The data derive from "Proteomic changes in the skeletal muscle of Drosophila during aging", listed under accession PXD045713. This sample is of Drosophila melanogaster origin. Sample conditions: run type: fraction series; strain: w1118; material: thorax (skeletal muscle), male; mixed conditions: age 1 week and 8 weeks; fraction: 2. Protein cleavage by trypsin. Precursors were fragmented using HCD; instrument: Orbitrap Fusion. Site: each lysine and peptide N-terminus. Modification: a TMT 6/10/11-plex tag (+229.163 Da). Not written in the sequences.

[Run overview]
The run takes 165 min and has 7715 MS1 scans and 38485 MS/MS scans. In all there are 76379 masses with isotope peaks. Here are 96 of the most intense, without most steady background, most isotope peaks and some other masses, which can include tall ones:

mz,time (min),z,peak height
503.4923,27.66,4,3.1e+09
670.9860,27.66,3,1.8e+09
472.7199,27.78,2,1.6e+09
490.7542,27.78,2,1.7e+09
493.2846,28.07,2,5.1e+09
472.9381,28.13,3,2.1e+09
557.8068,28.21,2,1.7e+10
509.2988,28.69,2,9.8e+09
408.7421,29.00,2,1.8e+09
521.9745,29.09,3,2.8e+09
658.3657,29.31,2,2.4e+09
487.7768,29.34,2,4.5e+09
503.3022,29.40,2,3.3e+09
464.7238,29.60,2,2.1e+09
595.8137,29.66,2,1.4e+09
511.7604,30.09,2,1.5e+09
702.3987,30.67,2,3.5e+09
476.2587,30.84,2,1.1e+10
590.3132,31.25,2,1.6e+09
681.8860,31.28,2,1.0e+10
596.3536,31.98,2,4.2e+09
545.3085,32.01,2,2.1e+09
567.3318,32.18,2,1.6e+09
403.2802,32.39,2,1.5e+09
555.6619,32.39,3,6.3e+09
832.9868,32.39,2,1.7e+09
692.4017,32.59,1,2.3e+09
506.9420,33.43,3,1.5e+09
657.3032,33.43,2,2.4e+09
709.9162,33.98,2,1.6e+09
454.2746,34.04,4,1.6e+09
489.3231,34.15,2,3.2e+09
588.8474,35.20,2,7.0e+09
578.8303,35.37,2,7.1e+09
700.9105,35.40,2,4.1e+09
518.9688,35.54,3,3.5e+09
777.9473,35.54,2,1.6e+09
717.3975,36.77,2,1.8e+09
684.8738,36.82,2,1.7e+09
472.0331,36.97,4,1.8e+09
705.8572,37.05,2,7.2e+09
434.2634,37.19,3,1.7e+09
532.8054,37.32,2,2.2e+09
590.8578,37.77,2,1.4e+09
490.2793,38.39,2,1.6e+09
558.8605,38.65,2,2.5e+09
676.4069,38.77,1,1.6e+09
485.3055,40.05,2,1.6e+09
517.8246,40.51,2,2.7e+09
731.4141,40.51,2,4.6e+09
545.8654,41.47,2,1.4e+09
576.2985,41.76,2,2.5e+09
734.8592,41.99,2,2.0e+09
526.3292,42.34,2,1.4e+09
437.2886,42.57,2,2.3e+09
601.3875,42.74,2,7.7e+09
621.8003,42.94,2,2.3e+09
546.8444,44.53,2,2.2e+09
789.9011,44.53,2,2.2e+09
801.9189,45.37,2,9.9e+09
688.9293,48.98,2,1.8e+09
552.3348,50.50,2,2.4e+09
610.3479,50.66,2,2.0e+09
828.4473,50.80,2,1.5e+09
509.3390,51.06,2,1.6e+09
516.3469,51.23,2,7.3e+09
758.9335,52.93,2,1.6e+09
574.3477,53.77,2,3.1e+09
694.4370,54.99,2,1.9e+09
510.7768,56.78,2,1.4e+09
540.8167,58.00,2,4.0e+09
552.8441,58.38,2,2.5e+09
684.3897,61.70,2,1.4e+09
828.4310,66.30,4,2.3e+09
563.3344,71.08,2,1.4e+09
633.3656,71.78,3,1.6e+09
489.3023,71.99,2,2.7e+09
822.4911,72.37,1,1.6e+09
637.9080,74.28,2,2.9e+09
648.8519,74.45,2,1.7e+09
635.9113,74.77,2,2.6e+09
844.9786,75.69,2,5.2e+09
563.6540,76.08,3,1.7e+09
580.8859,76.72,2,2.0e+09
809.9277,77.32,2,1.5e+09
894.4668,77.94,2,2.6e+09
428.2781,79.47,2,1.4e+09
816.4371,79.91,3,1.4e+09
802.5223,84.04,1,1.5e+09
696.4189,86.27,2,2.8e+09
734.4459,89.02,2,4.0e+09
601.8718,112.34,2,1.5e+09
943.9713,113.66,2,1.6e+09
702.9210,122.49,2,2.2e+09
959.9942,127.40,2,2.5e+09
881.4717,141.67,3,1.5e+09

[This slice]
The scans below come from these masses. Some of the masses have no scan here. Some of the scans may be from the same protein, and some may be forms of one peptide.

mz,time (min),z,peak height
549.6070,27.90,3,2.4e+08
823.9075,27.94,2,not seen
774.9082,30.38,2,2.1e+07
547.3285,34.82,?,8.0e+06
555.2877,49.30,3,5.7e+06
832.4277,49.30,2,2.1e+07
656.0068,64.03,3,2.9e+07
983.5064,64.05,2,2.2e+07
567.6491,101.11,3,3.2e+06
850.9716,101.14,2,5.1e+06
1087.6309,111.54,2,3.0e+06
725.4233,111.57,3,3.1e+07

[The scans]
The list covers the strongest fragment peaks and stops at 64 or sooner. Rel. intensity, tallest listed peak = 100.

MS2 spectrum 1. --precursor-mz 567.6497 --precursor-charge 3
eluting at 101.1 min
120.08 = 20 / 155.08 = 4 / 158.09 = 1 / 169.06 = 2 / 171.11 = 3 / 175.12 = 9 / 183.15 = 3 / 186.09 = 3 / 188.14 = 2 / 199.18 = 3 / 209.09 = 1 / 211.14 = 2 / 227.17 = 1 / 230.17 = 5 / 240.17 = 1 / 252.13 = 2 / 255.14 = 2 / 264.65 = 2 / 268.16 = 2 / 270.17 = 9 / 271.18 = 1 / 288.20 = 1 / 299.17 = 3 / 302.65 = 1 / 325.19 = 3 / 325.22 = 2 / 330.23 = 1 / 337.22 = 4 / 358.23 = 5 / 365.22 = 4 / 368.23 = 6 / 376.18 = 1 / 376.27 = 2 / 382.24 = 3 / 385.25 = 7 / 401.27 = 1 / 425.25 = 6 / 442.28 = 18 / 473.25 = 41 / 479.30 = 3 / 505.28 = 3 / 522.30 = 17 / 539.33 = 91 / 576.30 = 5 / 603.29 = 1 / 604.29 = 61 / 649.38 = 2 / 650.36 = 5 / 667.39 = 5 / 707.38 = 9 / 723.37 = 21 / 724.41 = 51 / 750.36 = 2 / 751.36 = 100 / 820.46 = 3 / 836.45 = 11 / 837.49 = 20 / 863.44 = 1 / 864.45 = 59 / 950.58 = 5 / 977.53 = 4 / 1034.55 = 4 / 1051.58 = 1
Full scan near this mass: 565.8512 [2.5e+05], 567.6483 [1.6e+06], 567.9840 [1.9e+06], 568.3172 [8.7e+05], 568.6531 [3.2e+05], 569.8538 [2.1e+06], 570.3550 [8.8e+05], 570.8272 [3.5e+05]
Annotated peaks: 175.12 (y1+ +R); 288.20 (y2+ +L); 385.25 (y3+ +P); 442.28 (y4+ +G); 539.33 (y5+ +P); 270.17 (y5++); 667.39 (y6+ +Q); 724.41 (y7+ +G); 837.49 (y8+ +L); 950.58 (y9+ +L); 358.23 (b1+ +Q); 473.25 (b2+ +D); 604.29 (b3+ +M); 751.36 (b4+ +F); 864.45 (b5+ +L); 977.53 (b6+ +L); 1034.55 (b7+ +G); 158.09 (y1-NH3+); 271.18 (y2-NH3+); 368.23 (y3-NH3+); 425.25 (y4-NH3+); 522.30 (y5-NH3+); 650.36 (y6-NH3+); 707.38 (y7-NH3+); 820.46 (y8-NH3+); 330.23 (a1+); 576.30 (a3+); 723.37 (a4+); 836.45 (a5+); 155.08 (int(PG)); 171.11 (int(LG)); 183.15 (int(PL-CO)); 186.09 (int(GQ)); 199.18 (int(LL-CO)); 211.14 (int(PL)); 227.17 (int(LL)); 252.13 (int(PGP)); 268.16 (int(GPL)); 299.17 (int(LGQ)); 365.22 (int(PGPL)); 120.08 (immonium F); 230.17 (cleaved tag)
ID: QDMFLLGQPGPLR (prob. 99%)

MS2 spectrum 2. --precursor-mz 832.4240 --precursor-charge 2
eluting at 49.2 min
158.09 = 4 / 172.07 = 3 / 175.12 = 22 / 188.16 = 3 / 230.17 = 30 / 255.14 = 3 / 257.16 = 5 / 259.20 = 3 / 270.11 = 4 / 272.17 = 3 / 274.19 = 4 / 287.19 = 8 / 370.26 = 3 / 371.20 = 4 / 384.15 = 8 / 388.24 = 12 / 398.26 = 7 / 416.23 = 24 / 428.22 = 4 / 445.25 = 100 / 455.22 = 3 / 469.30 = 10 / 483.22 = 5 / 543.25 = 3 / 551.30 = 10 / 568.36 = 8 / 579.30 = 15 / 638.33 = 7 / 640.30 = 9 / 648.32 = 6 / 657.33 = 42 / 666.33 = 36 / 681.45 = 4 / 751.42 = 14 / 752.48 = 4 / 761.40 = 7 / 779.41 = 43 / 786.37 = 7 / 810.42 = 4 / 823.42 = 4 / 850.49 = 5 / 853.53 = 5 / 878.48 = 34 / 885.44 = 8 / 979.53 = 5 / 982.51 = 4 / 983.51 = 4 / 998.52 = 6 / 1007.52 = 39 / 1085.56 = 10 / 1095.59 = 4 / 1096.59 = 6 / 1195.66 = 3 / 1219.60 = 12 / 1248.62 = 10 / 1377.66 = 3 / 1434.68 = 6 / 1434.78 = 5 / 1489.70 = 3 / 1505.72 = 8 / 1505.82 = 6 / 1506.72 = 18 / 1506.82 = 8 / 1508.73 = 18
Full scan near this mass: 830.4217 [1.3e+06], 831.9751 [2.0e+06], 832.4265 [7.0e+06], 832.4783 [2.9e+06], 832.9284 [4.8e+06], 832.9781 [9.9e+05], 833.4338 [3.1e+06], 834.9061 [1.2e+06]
Annotated peaks: 175.12 (y1+ +R); 274.19 (y2+ +V); 445.25 (y4+ +GN); 657.33 (y6+ +PD); 786.37 (y7+ +E); 885.44 (y8+ +V); 998.52 (y9+ +L); 1085.56 (y10+ +S); 1248.62 (y11+ +Y); 1377.66 (y12+ +E); 287.19 (b1+ +G); 416.23 (b2+ +E); 579.30 (b3+ +Y); 666.33 (b4+ +S); 779.41 (b5+ +L); 878.48 (b6+ +V); 1007.52 (b7+ +E); 1219.60 (b9+ +PD); 158.09 (y1-NH3+); 257.16 (y2-NH3+); 371.20 (y3-NH3+); 428.22 (y4-NH3+); 543.25 (y5-NH3+); 640.30 (y6-NH3+); 648.32 (b4-H2O+); 761.40 (b5-H2O+); 259.20 (a1+); 388.24 (a2+); 551.30 (a3+); 638.33 (a4+); 751.42 (a5+); 850.49 (a6+); 979.53 (a7+); 823.42 (precursor-H2O++); 172.07 (int(GN)); 270.11 (int(PDG)); 384.15 (int(PDGN)); 483.22 (int(PDGNV)); 230.17 (cleaved tag)
ID: GEYSLVEPDGNVR (prob. 99%)

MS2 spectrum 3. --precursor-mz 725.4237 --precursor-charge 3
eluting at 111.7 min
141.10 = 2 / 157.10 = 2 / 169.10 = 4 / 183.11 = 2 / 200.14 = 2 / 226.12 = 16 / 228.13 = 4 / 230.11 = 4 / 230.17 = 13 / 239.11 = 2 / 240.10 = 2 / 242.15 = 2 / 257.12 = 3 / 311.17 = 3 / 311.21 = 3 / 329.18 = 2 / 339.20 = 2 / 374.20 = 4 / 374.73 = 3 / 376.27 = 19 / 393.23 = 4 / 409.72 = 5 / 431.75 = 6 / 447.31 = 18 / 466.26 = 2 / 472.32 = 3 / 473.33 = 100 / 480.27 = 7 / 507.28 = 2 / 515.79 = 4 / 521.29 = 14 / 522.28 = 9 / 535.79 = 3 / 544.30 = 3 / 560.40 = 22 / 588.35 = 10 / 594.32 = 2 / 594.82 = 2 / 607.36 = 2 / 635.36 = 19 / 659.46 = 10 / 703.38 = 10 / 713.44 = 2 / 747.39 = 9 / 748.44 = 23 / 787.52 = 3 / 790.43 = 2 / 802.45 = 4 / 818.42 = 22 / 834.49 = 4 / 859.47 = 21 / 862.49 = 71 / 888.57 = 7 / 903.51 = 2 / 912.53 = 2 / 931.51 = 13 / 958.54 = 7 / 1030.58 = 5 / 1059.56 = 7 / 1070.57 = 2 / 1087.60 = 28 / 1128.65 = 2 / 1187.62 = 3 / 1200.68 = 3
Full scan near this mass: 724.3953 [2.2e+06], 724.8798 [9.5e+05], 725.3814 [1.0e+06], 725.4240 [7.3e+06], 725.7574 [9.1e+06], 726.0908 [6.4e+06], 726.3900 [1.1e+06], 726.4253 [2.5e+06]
Annotated peaks: 376.27 (y1+ +K); 447.31 (y2+ +A); 560.40 (y3+ +L); 659.46 (y4+ +V); 787.52 (y5+ +Q); 888.57 (y6+ +T); 393.23 (b1+ +Y); 521.29 (b2+ +Q); 747.39 (b4+ +PE); 818.42 (b5+ +A); 931.51 (b6+ +L); 1059.56 (b7+ +Q); 1187.62 (b8+ +Q); 790.43 (a5+); 903.51 (a6+); 311.17 (int(QVT-H2O)); 329.18 (int(QVT)); 230.17 (cleaved tag)
ID: YQPEALQQVTQVLAK (prob. 99%)

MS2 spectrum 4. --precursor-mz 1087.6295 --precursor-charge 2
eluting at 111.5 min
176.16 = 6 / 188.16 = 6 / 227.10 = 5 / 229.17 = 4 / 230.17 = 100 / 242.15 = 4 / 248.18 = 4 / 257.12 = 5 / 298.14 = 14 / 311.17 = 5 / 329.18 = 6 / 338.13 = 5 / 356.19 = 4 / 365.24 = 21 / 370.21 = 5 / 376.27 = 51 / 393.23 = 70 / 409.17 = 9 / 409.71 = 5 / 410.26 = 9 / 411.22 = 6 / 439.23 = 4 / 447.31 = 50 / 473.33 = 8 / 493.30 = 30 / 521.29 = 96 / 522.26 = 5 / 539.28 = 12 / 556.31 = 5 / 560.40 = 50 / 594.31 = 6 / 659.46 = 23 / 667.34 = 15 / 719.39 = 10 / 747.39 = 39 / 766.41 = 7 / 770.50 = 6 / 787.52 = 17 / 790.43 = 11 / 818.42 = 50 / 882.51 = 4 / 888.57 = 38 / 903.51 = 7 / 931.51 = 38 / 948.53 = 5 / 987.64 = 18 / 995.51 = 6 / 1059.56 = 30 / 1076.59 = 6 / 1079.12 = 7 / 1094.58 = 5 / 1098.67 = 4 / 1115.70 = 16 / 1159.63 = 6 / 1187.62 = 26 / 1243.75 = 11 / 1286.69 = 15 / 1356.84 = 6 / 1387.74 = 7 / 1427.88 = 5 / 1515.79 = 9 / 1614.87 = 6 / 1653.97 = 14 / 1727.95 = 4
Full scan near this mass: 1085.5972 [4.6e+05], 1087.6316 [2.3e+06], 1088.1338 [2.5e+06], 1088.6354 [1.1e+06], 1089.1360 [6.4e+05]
The same neutral mass as scan 3, in a different charge state and at about the same time. The peaks in common include scan 3's b7+, b8+, y1+, y2+, y3+, y4+, y5+ and y6+.
Annotated peaks: 376.27 (y1+ +K); 447.31 (y2+ +A); 560.40 (y3+ +L); 659.46 (y4+ +V); 787.52 (y5+ +Q); 888.57 (y6+ +T); 987.64 (y7+ +V); 1115.70 (y8+ +Q); 1243.75 (y9+ +Q); 1356.84 (y10+ +L); 1427.88 (y11+ +A); 1653.97 (y13+ +PE); 393.23 (b1+ +Y); 521.29 (b2+ +Q); 747.39 (b4+ +PE); 818.42 (b5+ +A); 931.51 (b6+ +L); 1059.56 (b7+ +Q); 1187.62 (b8+ +Q); 1286.69 (b9+ +V); 1387.74 (b10+ +T); 1515.79 (b11+ +Q); 1614.87 (b12+ +V); 1727.95 (b13+ +L); 770.50 (y5-NH3+); 1098.67 (y8-NH3+); 882.51 (y14-H2O++); 365.24 (a1+); 493.30 (a2+); 719.39 (a4+); 790.43 (a5+); 903.51 (a6+); 1159.63 (a8+); 1079.12 (precursor-NH3++); 227.10 (int(PE)); 242.15 (int(LQ)); 257.12 (int(QQ)); 298.14 (int(PEA)); 311.17 (int(QVT-H2O)); 329.18 (int(QVT)); 356.19 (int(QQV)); 370.21 (int(LQQ)); 411.22 (int(PEAL)); 539.28 (int(PEALQ)); 667.34 (int(PEALQQ)); 230.17 (cleaved tag)
ID: YQPEALQQVTQVLAK (prob. 99%)

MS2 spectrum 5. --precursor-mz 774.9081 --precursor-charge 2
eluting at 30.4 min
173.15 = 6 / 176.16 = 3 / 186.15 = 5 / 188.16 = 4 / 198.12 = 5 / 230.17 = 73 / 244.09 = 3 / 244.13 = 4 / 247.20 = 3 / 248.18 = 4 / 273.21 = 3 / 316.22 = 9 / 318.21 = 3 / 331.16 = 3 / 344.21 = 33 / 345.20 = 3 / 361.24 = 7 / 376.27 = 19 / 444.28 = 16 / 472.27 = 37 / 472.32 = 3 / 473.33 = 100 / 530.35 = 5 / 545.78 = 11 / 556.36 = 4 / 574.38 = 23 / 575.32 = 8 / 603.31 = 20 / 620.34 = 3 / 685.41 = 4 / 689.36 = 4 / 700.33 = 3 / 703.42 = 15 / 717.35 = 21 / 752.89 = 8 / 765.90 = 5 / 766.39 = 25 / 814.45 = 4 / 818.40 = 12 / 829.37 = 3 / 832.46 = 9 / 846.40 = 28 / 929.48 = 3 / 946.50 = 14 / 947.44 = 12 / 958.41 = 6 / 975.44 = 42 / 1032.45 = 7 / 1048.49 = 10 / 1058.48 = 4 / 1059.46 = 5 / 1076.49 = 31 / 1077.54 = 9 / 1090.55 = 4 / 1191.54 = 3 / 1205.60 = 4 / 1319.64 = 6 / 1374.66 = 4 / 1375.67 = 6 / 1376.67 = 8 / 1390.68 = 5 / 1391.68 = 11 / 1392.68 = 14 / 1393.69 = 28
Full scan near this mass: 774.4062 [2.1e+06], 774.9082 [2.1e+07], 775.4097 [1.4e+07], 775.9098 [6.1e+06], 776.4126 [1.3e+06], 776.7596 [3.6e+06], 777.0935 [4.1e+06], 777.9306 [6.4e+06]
Annotated peaks: 376.27 (y1+ +K); 473.33 (y2+ +P); 574.38 (y3+ +T); 703.42 (y4+ +E); 832.46 (y5+ +E); 946.50 (y6+ +N); 1077.54 (y7+ +M); 1205.60 (y8+ +Q); 344.21 (b1+ +N); 472.27 (b2+ +Q); 603.31 (b3+ +M); 717.35 (b4+ +N); 846.40 (b5+ +E); 975.44 (b6+ +E); 1076.49 (b7+ +T); 556.36 (y3-H2O+); 685.41 (y4-H2O+); 814.45 (y5-H2O+); 929.48 (y6-NH3+); 700.33 (b4-NH3+); 829.37 (b5-NH3+); 958.41 (b6-NH3+); 1058.48 (b7-H2O+); 1059.46 (b7-NH3+); 316.22 (a1+); 444.28 (a2+); 575.32 (a3+); 689.36 (a4+); 818.40 (a5+); 947.44 (a6+); 1048.49 (a7+); 765.90 (precursor-H2O++); 766.39 (precursor-NH3++); 244.09 (int(NE)); 230.17 (cleaved tag)
ID: NQMNEETPK (prob. 99%)

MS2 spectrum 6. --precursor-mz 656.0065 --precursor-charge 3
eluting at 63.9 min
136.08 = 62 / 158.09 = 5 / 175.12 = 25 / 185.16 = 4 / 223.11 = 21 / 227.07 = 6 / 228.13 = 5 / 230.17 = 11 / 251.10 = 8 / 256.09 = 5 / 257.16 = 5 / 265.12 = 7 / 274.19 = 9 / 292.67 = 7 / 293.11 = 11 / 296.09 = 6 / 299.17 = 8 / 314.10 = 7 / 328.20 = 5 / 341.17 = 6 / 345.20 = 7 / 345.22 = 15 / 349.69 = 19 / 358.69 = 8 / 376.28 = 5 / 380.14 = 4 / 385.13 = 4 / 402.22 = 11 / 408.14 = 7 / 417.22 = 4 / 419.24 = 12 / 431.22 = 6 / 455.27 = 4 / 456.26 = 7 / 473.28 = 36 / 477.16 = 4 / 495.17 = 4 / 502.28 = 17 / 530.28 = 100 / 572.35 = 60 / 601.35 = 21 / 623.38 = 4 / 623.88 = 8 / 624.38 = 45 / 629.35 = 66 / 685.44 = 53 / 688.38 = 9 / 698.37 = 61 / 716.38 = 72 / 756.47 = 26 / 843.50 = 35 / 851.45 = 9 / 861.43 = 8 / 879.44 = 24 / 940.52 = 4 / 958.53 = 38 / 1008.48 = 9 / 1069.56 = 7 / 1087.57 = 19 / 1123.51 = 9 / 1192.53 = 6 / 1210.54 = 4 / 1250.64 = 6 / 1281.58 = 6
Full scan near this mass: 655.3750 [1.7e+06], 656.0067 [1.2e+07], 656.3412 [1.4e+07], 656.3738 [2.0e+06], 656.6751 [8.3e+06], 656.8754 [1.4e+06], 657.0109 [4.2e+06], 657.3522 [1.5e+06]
Annotated peaks: 175.12 (y1+ +R); 274.19 (y2+ +V); 345.22 (y3+ +A); 473.28 (y4+ +Q); 572.35 (y5+ +V); 685.44 (y6+ +L); 756.47 (y7+ +A); 843.50 (y8+ +S); 958.53 (y9+ +D); 1087.57 (y10+ +E); 1250.64 (y11+ +Y); 345.20 (b1+ +D); 402.22 (b2+ +G); 530.28 (b3+ +Q); 629.35 (b4+ +V); 716.38 (b5+ +S); 879.44 (b6+ +Y); 1008.48 (b7+ +E); 1123.51 (b8+ +D); 1210.54 (b9+ +S); 1281.58 (b10+ +A); 158.09 (y1-NH3+); 257.16 (y2-NH3+); 328.20 (y3-NH3+); 455.27 (y4-H2O+); 456.26 (y4-NH3+); 940.52 (y9-H2O+); 1069.56 (y10-H2O+); 698.37 (b5-H2O+); 861.43 (b6-H2O+); 1192.53 (b9-H2O+); 502.28 (a3+); 601.35 (a4+); 688.38 (a5+); 851.45 (a6+); 223.11 (int(SY-CO)); 228.13 (int(QV)); 251.10 (int(SY)); 265.12 (int(YE-CO)); 293.11 (int(YE)); 299.17 (int(VQA)); 380.14 (int(SYE)); 408.14 (int(YED)); 495.17 (int(SYED)); 136.08 (immonium Y); 230.17 (cleaved tag)
ID: DGQVSYEDSALVQAVR (prob. 99%)

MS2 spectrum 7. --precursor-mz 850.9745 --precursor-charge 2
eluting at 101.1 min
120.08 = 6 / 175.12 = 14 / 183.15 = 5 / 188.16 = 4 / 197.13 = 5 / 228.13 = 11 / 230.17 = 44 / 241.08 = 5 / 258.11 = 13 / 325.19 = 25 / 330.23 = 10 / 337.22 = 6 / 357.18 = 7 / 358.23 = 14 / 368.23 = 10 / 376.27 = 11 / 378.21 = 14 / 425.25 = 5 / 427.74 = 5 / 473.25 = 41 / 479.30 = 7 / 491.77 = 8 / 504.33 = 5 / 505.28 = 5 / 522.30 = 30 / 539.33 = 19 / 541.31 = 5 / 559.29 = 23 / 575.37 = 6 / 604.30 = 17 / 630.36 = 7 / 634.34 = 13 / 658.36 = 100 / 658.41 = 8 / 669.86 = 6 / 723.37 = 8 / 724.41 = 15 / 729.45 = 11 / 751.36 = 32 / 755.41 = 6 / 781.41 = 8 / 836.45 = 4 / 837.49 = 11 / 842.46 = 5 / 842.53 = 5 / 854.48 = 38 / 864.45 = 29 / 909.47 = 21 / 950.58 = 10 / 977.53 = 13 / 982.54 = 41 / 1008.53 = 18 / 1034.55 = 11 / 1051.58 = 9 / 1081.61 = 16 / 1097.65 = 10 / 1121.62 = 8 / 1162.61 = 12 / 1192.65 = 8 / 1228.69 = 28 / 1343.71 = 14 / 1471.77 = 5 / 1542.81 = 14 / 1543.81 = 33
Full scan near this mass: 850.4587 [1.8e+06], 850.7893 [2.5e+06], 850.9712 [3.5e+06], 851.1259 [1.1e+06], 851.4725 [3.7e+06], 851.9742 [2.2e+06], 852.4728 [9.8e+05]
The same neutral mass as scan 1, in a different charge state and at about the same time. Recurring here: that scan's b5+, b6+, b7+, y1+, y5+, y7+, y8+ and y9+.
Annotated peaks: 175.12 (y1+ +R); 539.33 (y5+); 724.41 (y7+ +GQ); 837.49 (y8+ +L); 950.58 (y9+ +L); 1097.65 (y10+ +F); 1228.69 (y11+ +M); 1343.71 (y12+ +D); 358.23 (b1+ +Q); 473.25 (b2+ +D); 604.30 (b3+ +M); 751.36 (b4+ +F); 864.45 (b5+ +L); 977.53 (b6+ +L); 1034.55 (b7+ +G); 1162.61 (b8+ +Q); 368.23 (y3-NH3+); 425.25 (y4-NH3+); 522.30 (y5-NH3+); 330.23 (a1+); 723.37 (a4+); 836.45 (a5+); 842.46 (precursor-NH3++); 120.08 (immonium F); 230.17 (cleaved tag)
ID: QDMFLLGQPGPLR (prob. 90%)
Apparently also in the isolation window: FQEFQVIAHENALAM[Oxidation]AQK (3+), giving 376.27 (y1+); 504.33 (y2+); 575.37 (y3+); 634.34 (b3+); 781.41 (b4+); 909.47 (b5+); 1008.53 (b6+); 1121.62 (b7+); 1192.65 (b8+)

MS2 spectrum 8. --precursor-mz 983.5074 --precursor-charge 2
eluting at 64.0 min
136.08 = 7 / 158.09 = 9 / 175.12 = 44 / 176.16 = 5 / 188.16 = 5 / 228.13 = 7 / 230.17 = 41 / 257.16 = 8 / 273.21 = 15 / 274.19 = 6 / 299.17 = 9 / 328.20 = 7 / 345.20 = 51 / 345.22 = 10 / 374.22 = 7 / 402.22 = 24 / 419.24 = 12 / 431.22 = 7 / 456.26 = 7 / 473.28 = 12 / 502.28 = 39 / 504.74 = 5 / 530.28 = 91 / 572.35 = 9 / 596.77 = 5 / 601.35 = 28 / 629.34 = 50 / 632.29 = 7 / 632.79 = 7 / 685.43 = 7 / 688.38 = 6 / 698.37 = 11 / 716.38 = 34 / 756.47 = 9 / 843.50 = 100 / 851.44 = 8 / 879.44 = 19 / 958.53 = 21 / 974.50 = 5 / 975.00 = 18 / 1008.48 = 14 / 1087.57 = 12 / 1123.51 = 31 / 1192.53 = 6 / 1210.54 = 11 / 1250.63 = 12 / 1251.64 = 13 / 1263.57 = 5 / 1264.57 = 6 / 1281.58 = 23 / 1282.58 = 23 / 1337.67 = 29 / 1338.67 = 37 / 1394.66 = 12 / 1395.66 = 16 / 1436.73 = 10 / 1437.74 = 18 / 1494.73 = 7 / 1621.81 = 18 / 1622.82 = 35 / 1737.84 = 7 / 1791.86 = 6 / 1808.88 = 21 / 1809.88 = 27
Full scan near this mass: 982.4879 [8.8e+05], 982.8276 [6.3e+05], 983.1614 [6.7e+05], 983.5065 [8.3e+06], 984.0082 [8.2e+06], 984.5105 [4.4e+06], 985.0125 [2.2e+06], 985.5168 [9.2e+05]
The same neutral mass as scan 6, at another charge and at about the same time. Recurring here: that scan's y4+, y5+, y6+, y7+, y8+, y9+, y10+ and y11+.
Annotated peaks: 175.12 (y1+ +R); 274.19 (y2+ +V); 345.22 (y3+ +A); 473.28 (y4+ +Q); 572.35 (y5+ +V); 685.43 (y6+ +L); 756.47 (y7+ +A); 843.50 (y8+ +S); 958.53 (y9+ +D); 1087.57 (y10+ +E); 1250.63 (y11+ +Y); 1337.67 (y12+ +S); 1436.73 (y13+ +V); 345.20 (b1+ +D); 402.22 (b2+ +G); 530.28 (b3+ +Q); 629.34 (b4+ +V); 716.38 (b5+ +S); 879.44 (b6+ +Y); 1008.48 (b7+ +E); 1123.51 (b8+ +D); 1210.54 (b9+ +S); 1281.58 (b10+ +A); 1394.66 (b11+ +L); 158.09 (y1-NH3+); 257.16 (y2-NH3+); 328.20 (y3-NH3+); 456.26 (y4-NH3+); 698.37 (b5-H2O+); 1192.53 (b9-H2O+); 1263.57 (b10-H2O+); 374.22 (a2+); 502.28 (a3+); 601.35 (a4+); 688.38 (a5+); 851.44 (a6+); 974.50 (precursor-H2O++); 975.00 (precursor-NH3++); 228.13 (int(QV)); 299.17 (int(VQA)); 136.08 (immonium Y); 230.17 (cleaved tag); 1251.64 (y11+ 13C); 1264.57 (b10-H2O+ 13C); 1282.58 (b10+ 13C); 1338.67 (y12+ 13C); 1395.66 (b11+ 13C); 1437.74 (y13+ 13C)
ID: DGQVSYEDSALVQAVR (prob. 99%)

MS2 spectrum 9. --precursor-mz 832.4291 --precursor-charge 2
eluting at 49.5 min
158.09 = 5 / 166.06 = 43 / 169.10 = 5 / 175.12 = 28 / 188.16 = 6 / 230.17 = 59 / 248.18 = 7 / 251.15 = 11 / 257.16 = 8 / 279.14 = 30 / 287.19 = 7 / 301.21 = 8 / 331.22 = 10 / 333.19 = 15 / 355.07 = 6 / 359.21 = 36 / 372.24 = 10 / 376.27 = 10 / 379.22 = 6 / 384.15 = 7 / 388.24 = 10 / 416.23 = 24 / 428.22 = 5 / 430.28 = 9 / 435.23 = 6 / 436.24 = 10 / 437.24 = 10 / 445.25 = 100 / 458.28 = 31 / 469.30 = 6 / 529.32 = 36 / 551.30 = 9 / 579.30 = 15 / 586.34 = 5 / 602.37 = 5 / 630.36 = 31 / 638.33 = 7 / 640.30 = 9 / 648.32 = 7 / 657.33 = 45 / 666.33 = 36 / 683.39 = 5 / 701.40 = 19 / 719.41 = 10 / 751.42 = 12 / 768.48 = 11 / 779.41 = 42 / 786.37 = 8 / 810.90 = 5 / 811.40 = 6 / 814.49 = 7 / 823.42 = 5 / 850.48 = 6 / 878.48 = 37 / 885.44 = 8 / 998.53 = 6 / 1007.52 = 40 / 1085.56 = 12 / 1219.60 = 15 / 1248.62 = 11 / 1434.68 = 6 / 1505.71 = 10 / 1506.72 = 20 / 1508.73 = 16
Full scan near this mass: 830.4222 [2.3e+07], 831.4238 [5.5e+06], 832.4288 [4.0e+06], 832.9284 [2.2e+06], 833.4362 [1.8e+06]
Same precursor as scan 2 and at about the same time. The peaks in common include scan 2's y1+, y4+, y6+, y7+, y8+, y9+, y10+ and y11+.
Annotated peaks: 175.12 (y1+ +R); 445.25 (y4+ +GNV); 657.33 (y6+ +PD); 786.37 (y7+ +E); 885.44 (y8+ +V); 998.53 (y9+ +L); 1085.56 (y10+ +S); 1248.62 (y11+ +Y); 287.19 (b1+ +G); 416.23 (b2+ +E); 579.30 (b3+ +Y); 666.33 (b4+ +S); 779.41 (b5+ +L); 878.48 (b6+ +V); 1007.52 (b7+ +E); 1219.60 (b9+ +PD); 158.09 (y1-NH3+); 257.16 (y2-NH3+); 428.22 (y4-NH3+); 640.30 (y6-NH3+); 648.32 (b4-H2O+); 388.24 (a2+); 551.30 (a3+); 638.33 (a4+); 751.42 (a5+); 850.48 (a6+); 823.42 (precursor-H2O++); 384.15 (int(PDGN)); 230.17 (cleaved tag)
ID: GEYSLVEPDGNVR (prob. 99%)

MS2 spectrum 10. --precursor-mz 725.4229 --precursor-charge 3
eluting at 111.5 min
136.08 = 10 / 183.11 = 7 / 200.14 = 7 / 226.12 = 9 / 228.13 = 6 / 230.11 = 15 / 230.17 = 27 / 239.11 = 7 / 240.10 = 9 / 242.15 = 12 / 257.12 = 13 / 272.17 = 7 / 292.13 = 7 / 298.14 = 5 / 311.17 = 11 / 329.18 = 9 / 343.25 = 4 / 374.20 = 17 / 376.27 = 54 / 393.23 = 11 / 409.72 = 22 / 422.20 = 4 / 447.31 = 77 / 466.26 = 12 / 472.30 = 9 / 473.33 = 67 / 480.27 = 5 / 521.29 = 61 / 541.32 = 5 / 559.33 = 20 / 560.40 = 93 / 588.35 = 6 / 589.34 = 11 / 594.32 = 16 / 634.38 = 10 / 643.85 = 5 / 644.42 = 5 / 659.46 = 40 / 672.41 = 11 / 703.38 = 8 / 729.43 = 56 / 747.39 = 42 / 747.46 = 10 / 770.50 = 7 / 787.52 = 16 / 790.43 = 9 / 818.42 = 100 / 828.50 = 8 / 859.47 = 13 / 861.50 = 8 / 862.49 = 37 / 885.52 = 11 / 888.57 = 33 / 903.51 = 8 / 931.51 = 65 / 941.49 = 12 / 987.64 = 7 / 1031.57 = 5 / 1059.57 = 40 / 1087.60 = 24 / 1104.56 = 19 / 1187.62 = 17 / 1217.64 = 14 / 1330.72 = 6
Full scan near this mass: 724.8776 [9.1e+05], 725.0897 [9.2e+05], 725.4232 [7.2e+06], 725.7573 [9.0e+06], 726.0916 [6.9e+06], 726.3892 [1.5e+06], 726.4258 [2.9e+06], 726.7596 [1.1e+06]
Same precursor as scan 3 and at about the same time. Recurring here: that scan's b7+, b8+, y1+, y2+, y3+, y4+, y5+ and y6+.
Annotated peaks: 376.27 (y1+ +K); 447.31 (y2+ +A); 560.40 (y3+ +L); 659.46 (y4+ +V); 787.52 (y5+ +Q); 888.57 (y6+ +T); 987.64 (y7+ +V); 393.23 (b1+ +Y); 521.29 (b2+ +Q); 747.39 (b4+ +PE); 818.42 (b5+ +A); 931.51 (b6+ +L); 1059.57 (b7+ +Q); 1187.62 (b8+ +Q); 770.50 (y5-NH3+); 790.43 (a5+); 903.51 (a6+); 1031.57 (a7+); 200.14 (int(QV-CO)); 226.12 (int(QP)); 228.13 (int(QV)); 230.11 (int(TQ)); 242.15 (int(LQ)); 257.12 (int(QQ)); 298.14 (int(PEA)); 311.17 (int(QVT-H2O)); 329.18 (int(QVT)); 136.08 (immonium Y); 230.17 (cleaved tag)
ID: YQPEALQQVTQVLAK (prob. 99%)

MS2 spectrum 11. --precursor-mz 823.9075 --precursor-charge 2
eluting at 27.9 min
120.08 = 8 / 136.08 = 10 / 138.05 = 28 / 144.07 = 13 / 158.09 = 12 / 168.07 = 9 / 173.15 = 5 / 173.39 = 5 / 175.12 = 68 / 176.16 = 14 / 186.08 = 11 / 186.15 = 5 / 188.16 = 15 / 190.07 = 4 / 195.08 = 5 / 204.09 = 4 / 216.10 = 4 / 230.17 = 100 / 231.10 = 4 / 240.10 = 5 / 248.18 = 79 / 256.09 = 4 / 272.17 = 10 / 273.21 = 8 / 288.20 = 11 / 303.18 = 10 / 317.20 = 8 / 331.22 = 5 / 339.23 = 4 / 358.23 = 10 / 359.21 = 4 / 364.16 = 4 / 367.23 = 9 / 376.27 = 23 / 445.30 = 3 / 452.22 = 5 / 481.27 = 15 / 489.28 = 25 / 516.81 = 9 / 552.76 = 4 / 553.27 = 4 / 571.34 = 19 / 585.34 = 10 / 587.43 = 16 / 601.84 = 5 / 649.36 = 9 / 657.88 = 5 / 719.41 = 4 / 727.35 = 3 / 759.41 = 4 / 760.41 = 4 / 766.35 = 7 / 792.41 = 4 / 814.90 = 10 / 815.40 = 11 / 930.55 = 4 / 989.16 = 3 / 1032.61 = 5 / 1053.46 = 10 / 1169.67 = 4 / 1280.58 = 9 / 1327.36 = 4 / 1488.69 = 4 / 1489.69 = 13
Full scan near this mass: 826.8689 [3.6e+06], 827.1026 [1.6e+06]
Annotated peaks: 175.12 (y1+ +R); 452.22 (y3+ +NY); 766.35 (y6+ +NAE); 1053.46 (y9+ +GTE); 1280.58 (y11+ +NI); 367.23 (b1+ +H); 481.27 (b2+ +N); 158.09 (y1-NH3+); 339.23 (a1+); 814.90 (precursor-H2O++); 136.08 (immonium Y); 230.17 (cleaved tag); 815.40 (precursor-H2O++ 13C)
ID: HNIGTENAENYR (prob. 99%)

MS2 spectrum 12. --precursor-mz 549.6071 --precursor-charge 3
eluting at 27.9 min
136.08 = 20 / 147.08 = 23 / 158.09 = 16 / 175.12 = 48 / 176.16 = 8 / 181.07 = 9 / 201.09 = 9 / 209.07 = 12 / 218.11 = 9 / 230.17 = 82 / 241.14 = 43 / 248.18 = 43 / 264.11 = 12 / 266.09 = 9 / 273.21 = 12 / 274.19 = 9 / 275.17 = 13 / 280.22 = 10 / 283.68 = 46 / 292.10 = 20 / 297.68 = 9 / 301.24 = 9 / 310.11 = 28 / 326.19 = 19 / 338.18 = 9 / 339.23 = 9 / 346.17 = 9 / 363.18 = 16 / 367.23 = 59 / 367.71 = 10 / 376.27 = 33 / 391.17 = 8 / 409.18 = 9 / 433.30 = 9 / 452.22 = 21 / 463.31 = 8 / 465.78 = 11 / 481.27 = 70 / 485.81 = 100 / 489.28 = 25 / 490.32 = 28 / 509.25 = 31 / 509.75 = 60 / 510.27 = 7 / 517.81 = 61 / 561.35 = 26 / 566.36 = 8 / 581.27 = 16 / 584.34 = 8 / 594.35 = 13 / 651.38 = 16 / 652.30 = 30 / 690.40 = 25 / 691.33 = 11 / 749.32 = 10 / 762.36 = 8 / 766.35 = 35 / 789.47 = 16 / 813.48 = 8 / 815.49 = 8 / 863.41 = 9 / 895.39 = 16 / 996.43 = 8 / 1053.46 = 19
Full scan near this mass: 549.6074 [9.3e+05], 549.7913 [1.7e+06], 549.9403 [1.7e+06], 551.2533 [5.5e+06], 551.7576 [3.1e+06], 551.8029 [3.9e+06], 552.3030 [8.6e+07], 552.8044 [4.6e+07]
Same neutral mass as scan 11, in a different charge state and at about the same time. Recurring here: that scan's b1+, b2+, y1+, y3+, y6+ and y9+.
Annotated peaks: 175.12 (y1+ +R); 338.18 (y2+ +Y); 452.22 (y3+ +N); 581.27 (y4+ +E); 652.30 (y5+ +A); 766.35 (y6+ +N); 895.39 (y7+ +E); 996.43 (y8+ +T); 1053.46 (y9+ +G); 367.23 (b1+ +H); 481.27 (b2+ +N); 241.14 (b2++); 594.35 (b3+ +I); 297.68 (b3++); 651.38 (b4+ +G); 326.19 (b4++); 158.09 (y1-NH3+); 749.32 (y6-NH3+); 367.71 (b5-H2O++); 339.23 (a1+); 566.36 (a3+); 136.08 (immonium Y); 230.17 (cleaved tag)
ID: HNIGTENAENYR (prob. 99%)

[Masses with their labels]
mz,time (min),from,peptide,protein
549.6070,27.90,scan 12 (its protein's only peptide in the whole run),HNIGTENAENYR,Uncharacterized protein (A8JNV2) (rests on one peptide)
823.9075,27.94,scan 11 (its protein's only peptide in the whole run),HNIGTENAENYR,Uncharacterized protein (A8JNV2) (rests on one peptide)
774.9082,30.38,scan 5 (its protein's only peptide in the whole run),NQMNEETPK,mRpL10 (rests on one peptide)
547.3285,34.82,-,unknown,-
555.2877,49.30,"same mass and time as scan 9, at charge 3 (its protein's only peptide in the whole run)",GEYSLVEPDGNVR,Cpr76Bd (rests on one peptide)
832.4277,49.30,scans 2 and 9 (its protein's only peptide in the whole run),GEYSLVEPDGNVR,Cpr76Bd (rests on one peptide)
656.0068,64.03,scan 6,DGQVSYEDSALVQAVR,c12.2
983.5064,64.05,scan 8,DGQVSYEDSALVQAVR,c12.2
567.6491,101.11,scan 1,QDMFLLGQPGPLR,c12.2
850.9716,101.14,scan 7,QDMFLLGQPGPLR,c12.2
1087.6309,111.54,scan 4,YQPEALQQVTQVLAK,c12.2
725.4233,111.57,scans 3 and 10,YQPEALQQVTQVLAK,c12.2

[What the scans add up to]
- Scans 1, 3, 4, 6, 7, 8 and 10: 3 peptides of von Willebrand factor A domain-containing protein 8 (c12.2, M9PHH0). These scans cover residues 111-123, 818-833 and 1001-1015 of its 1403 residues.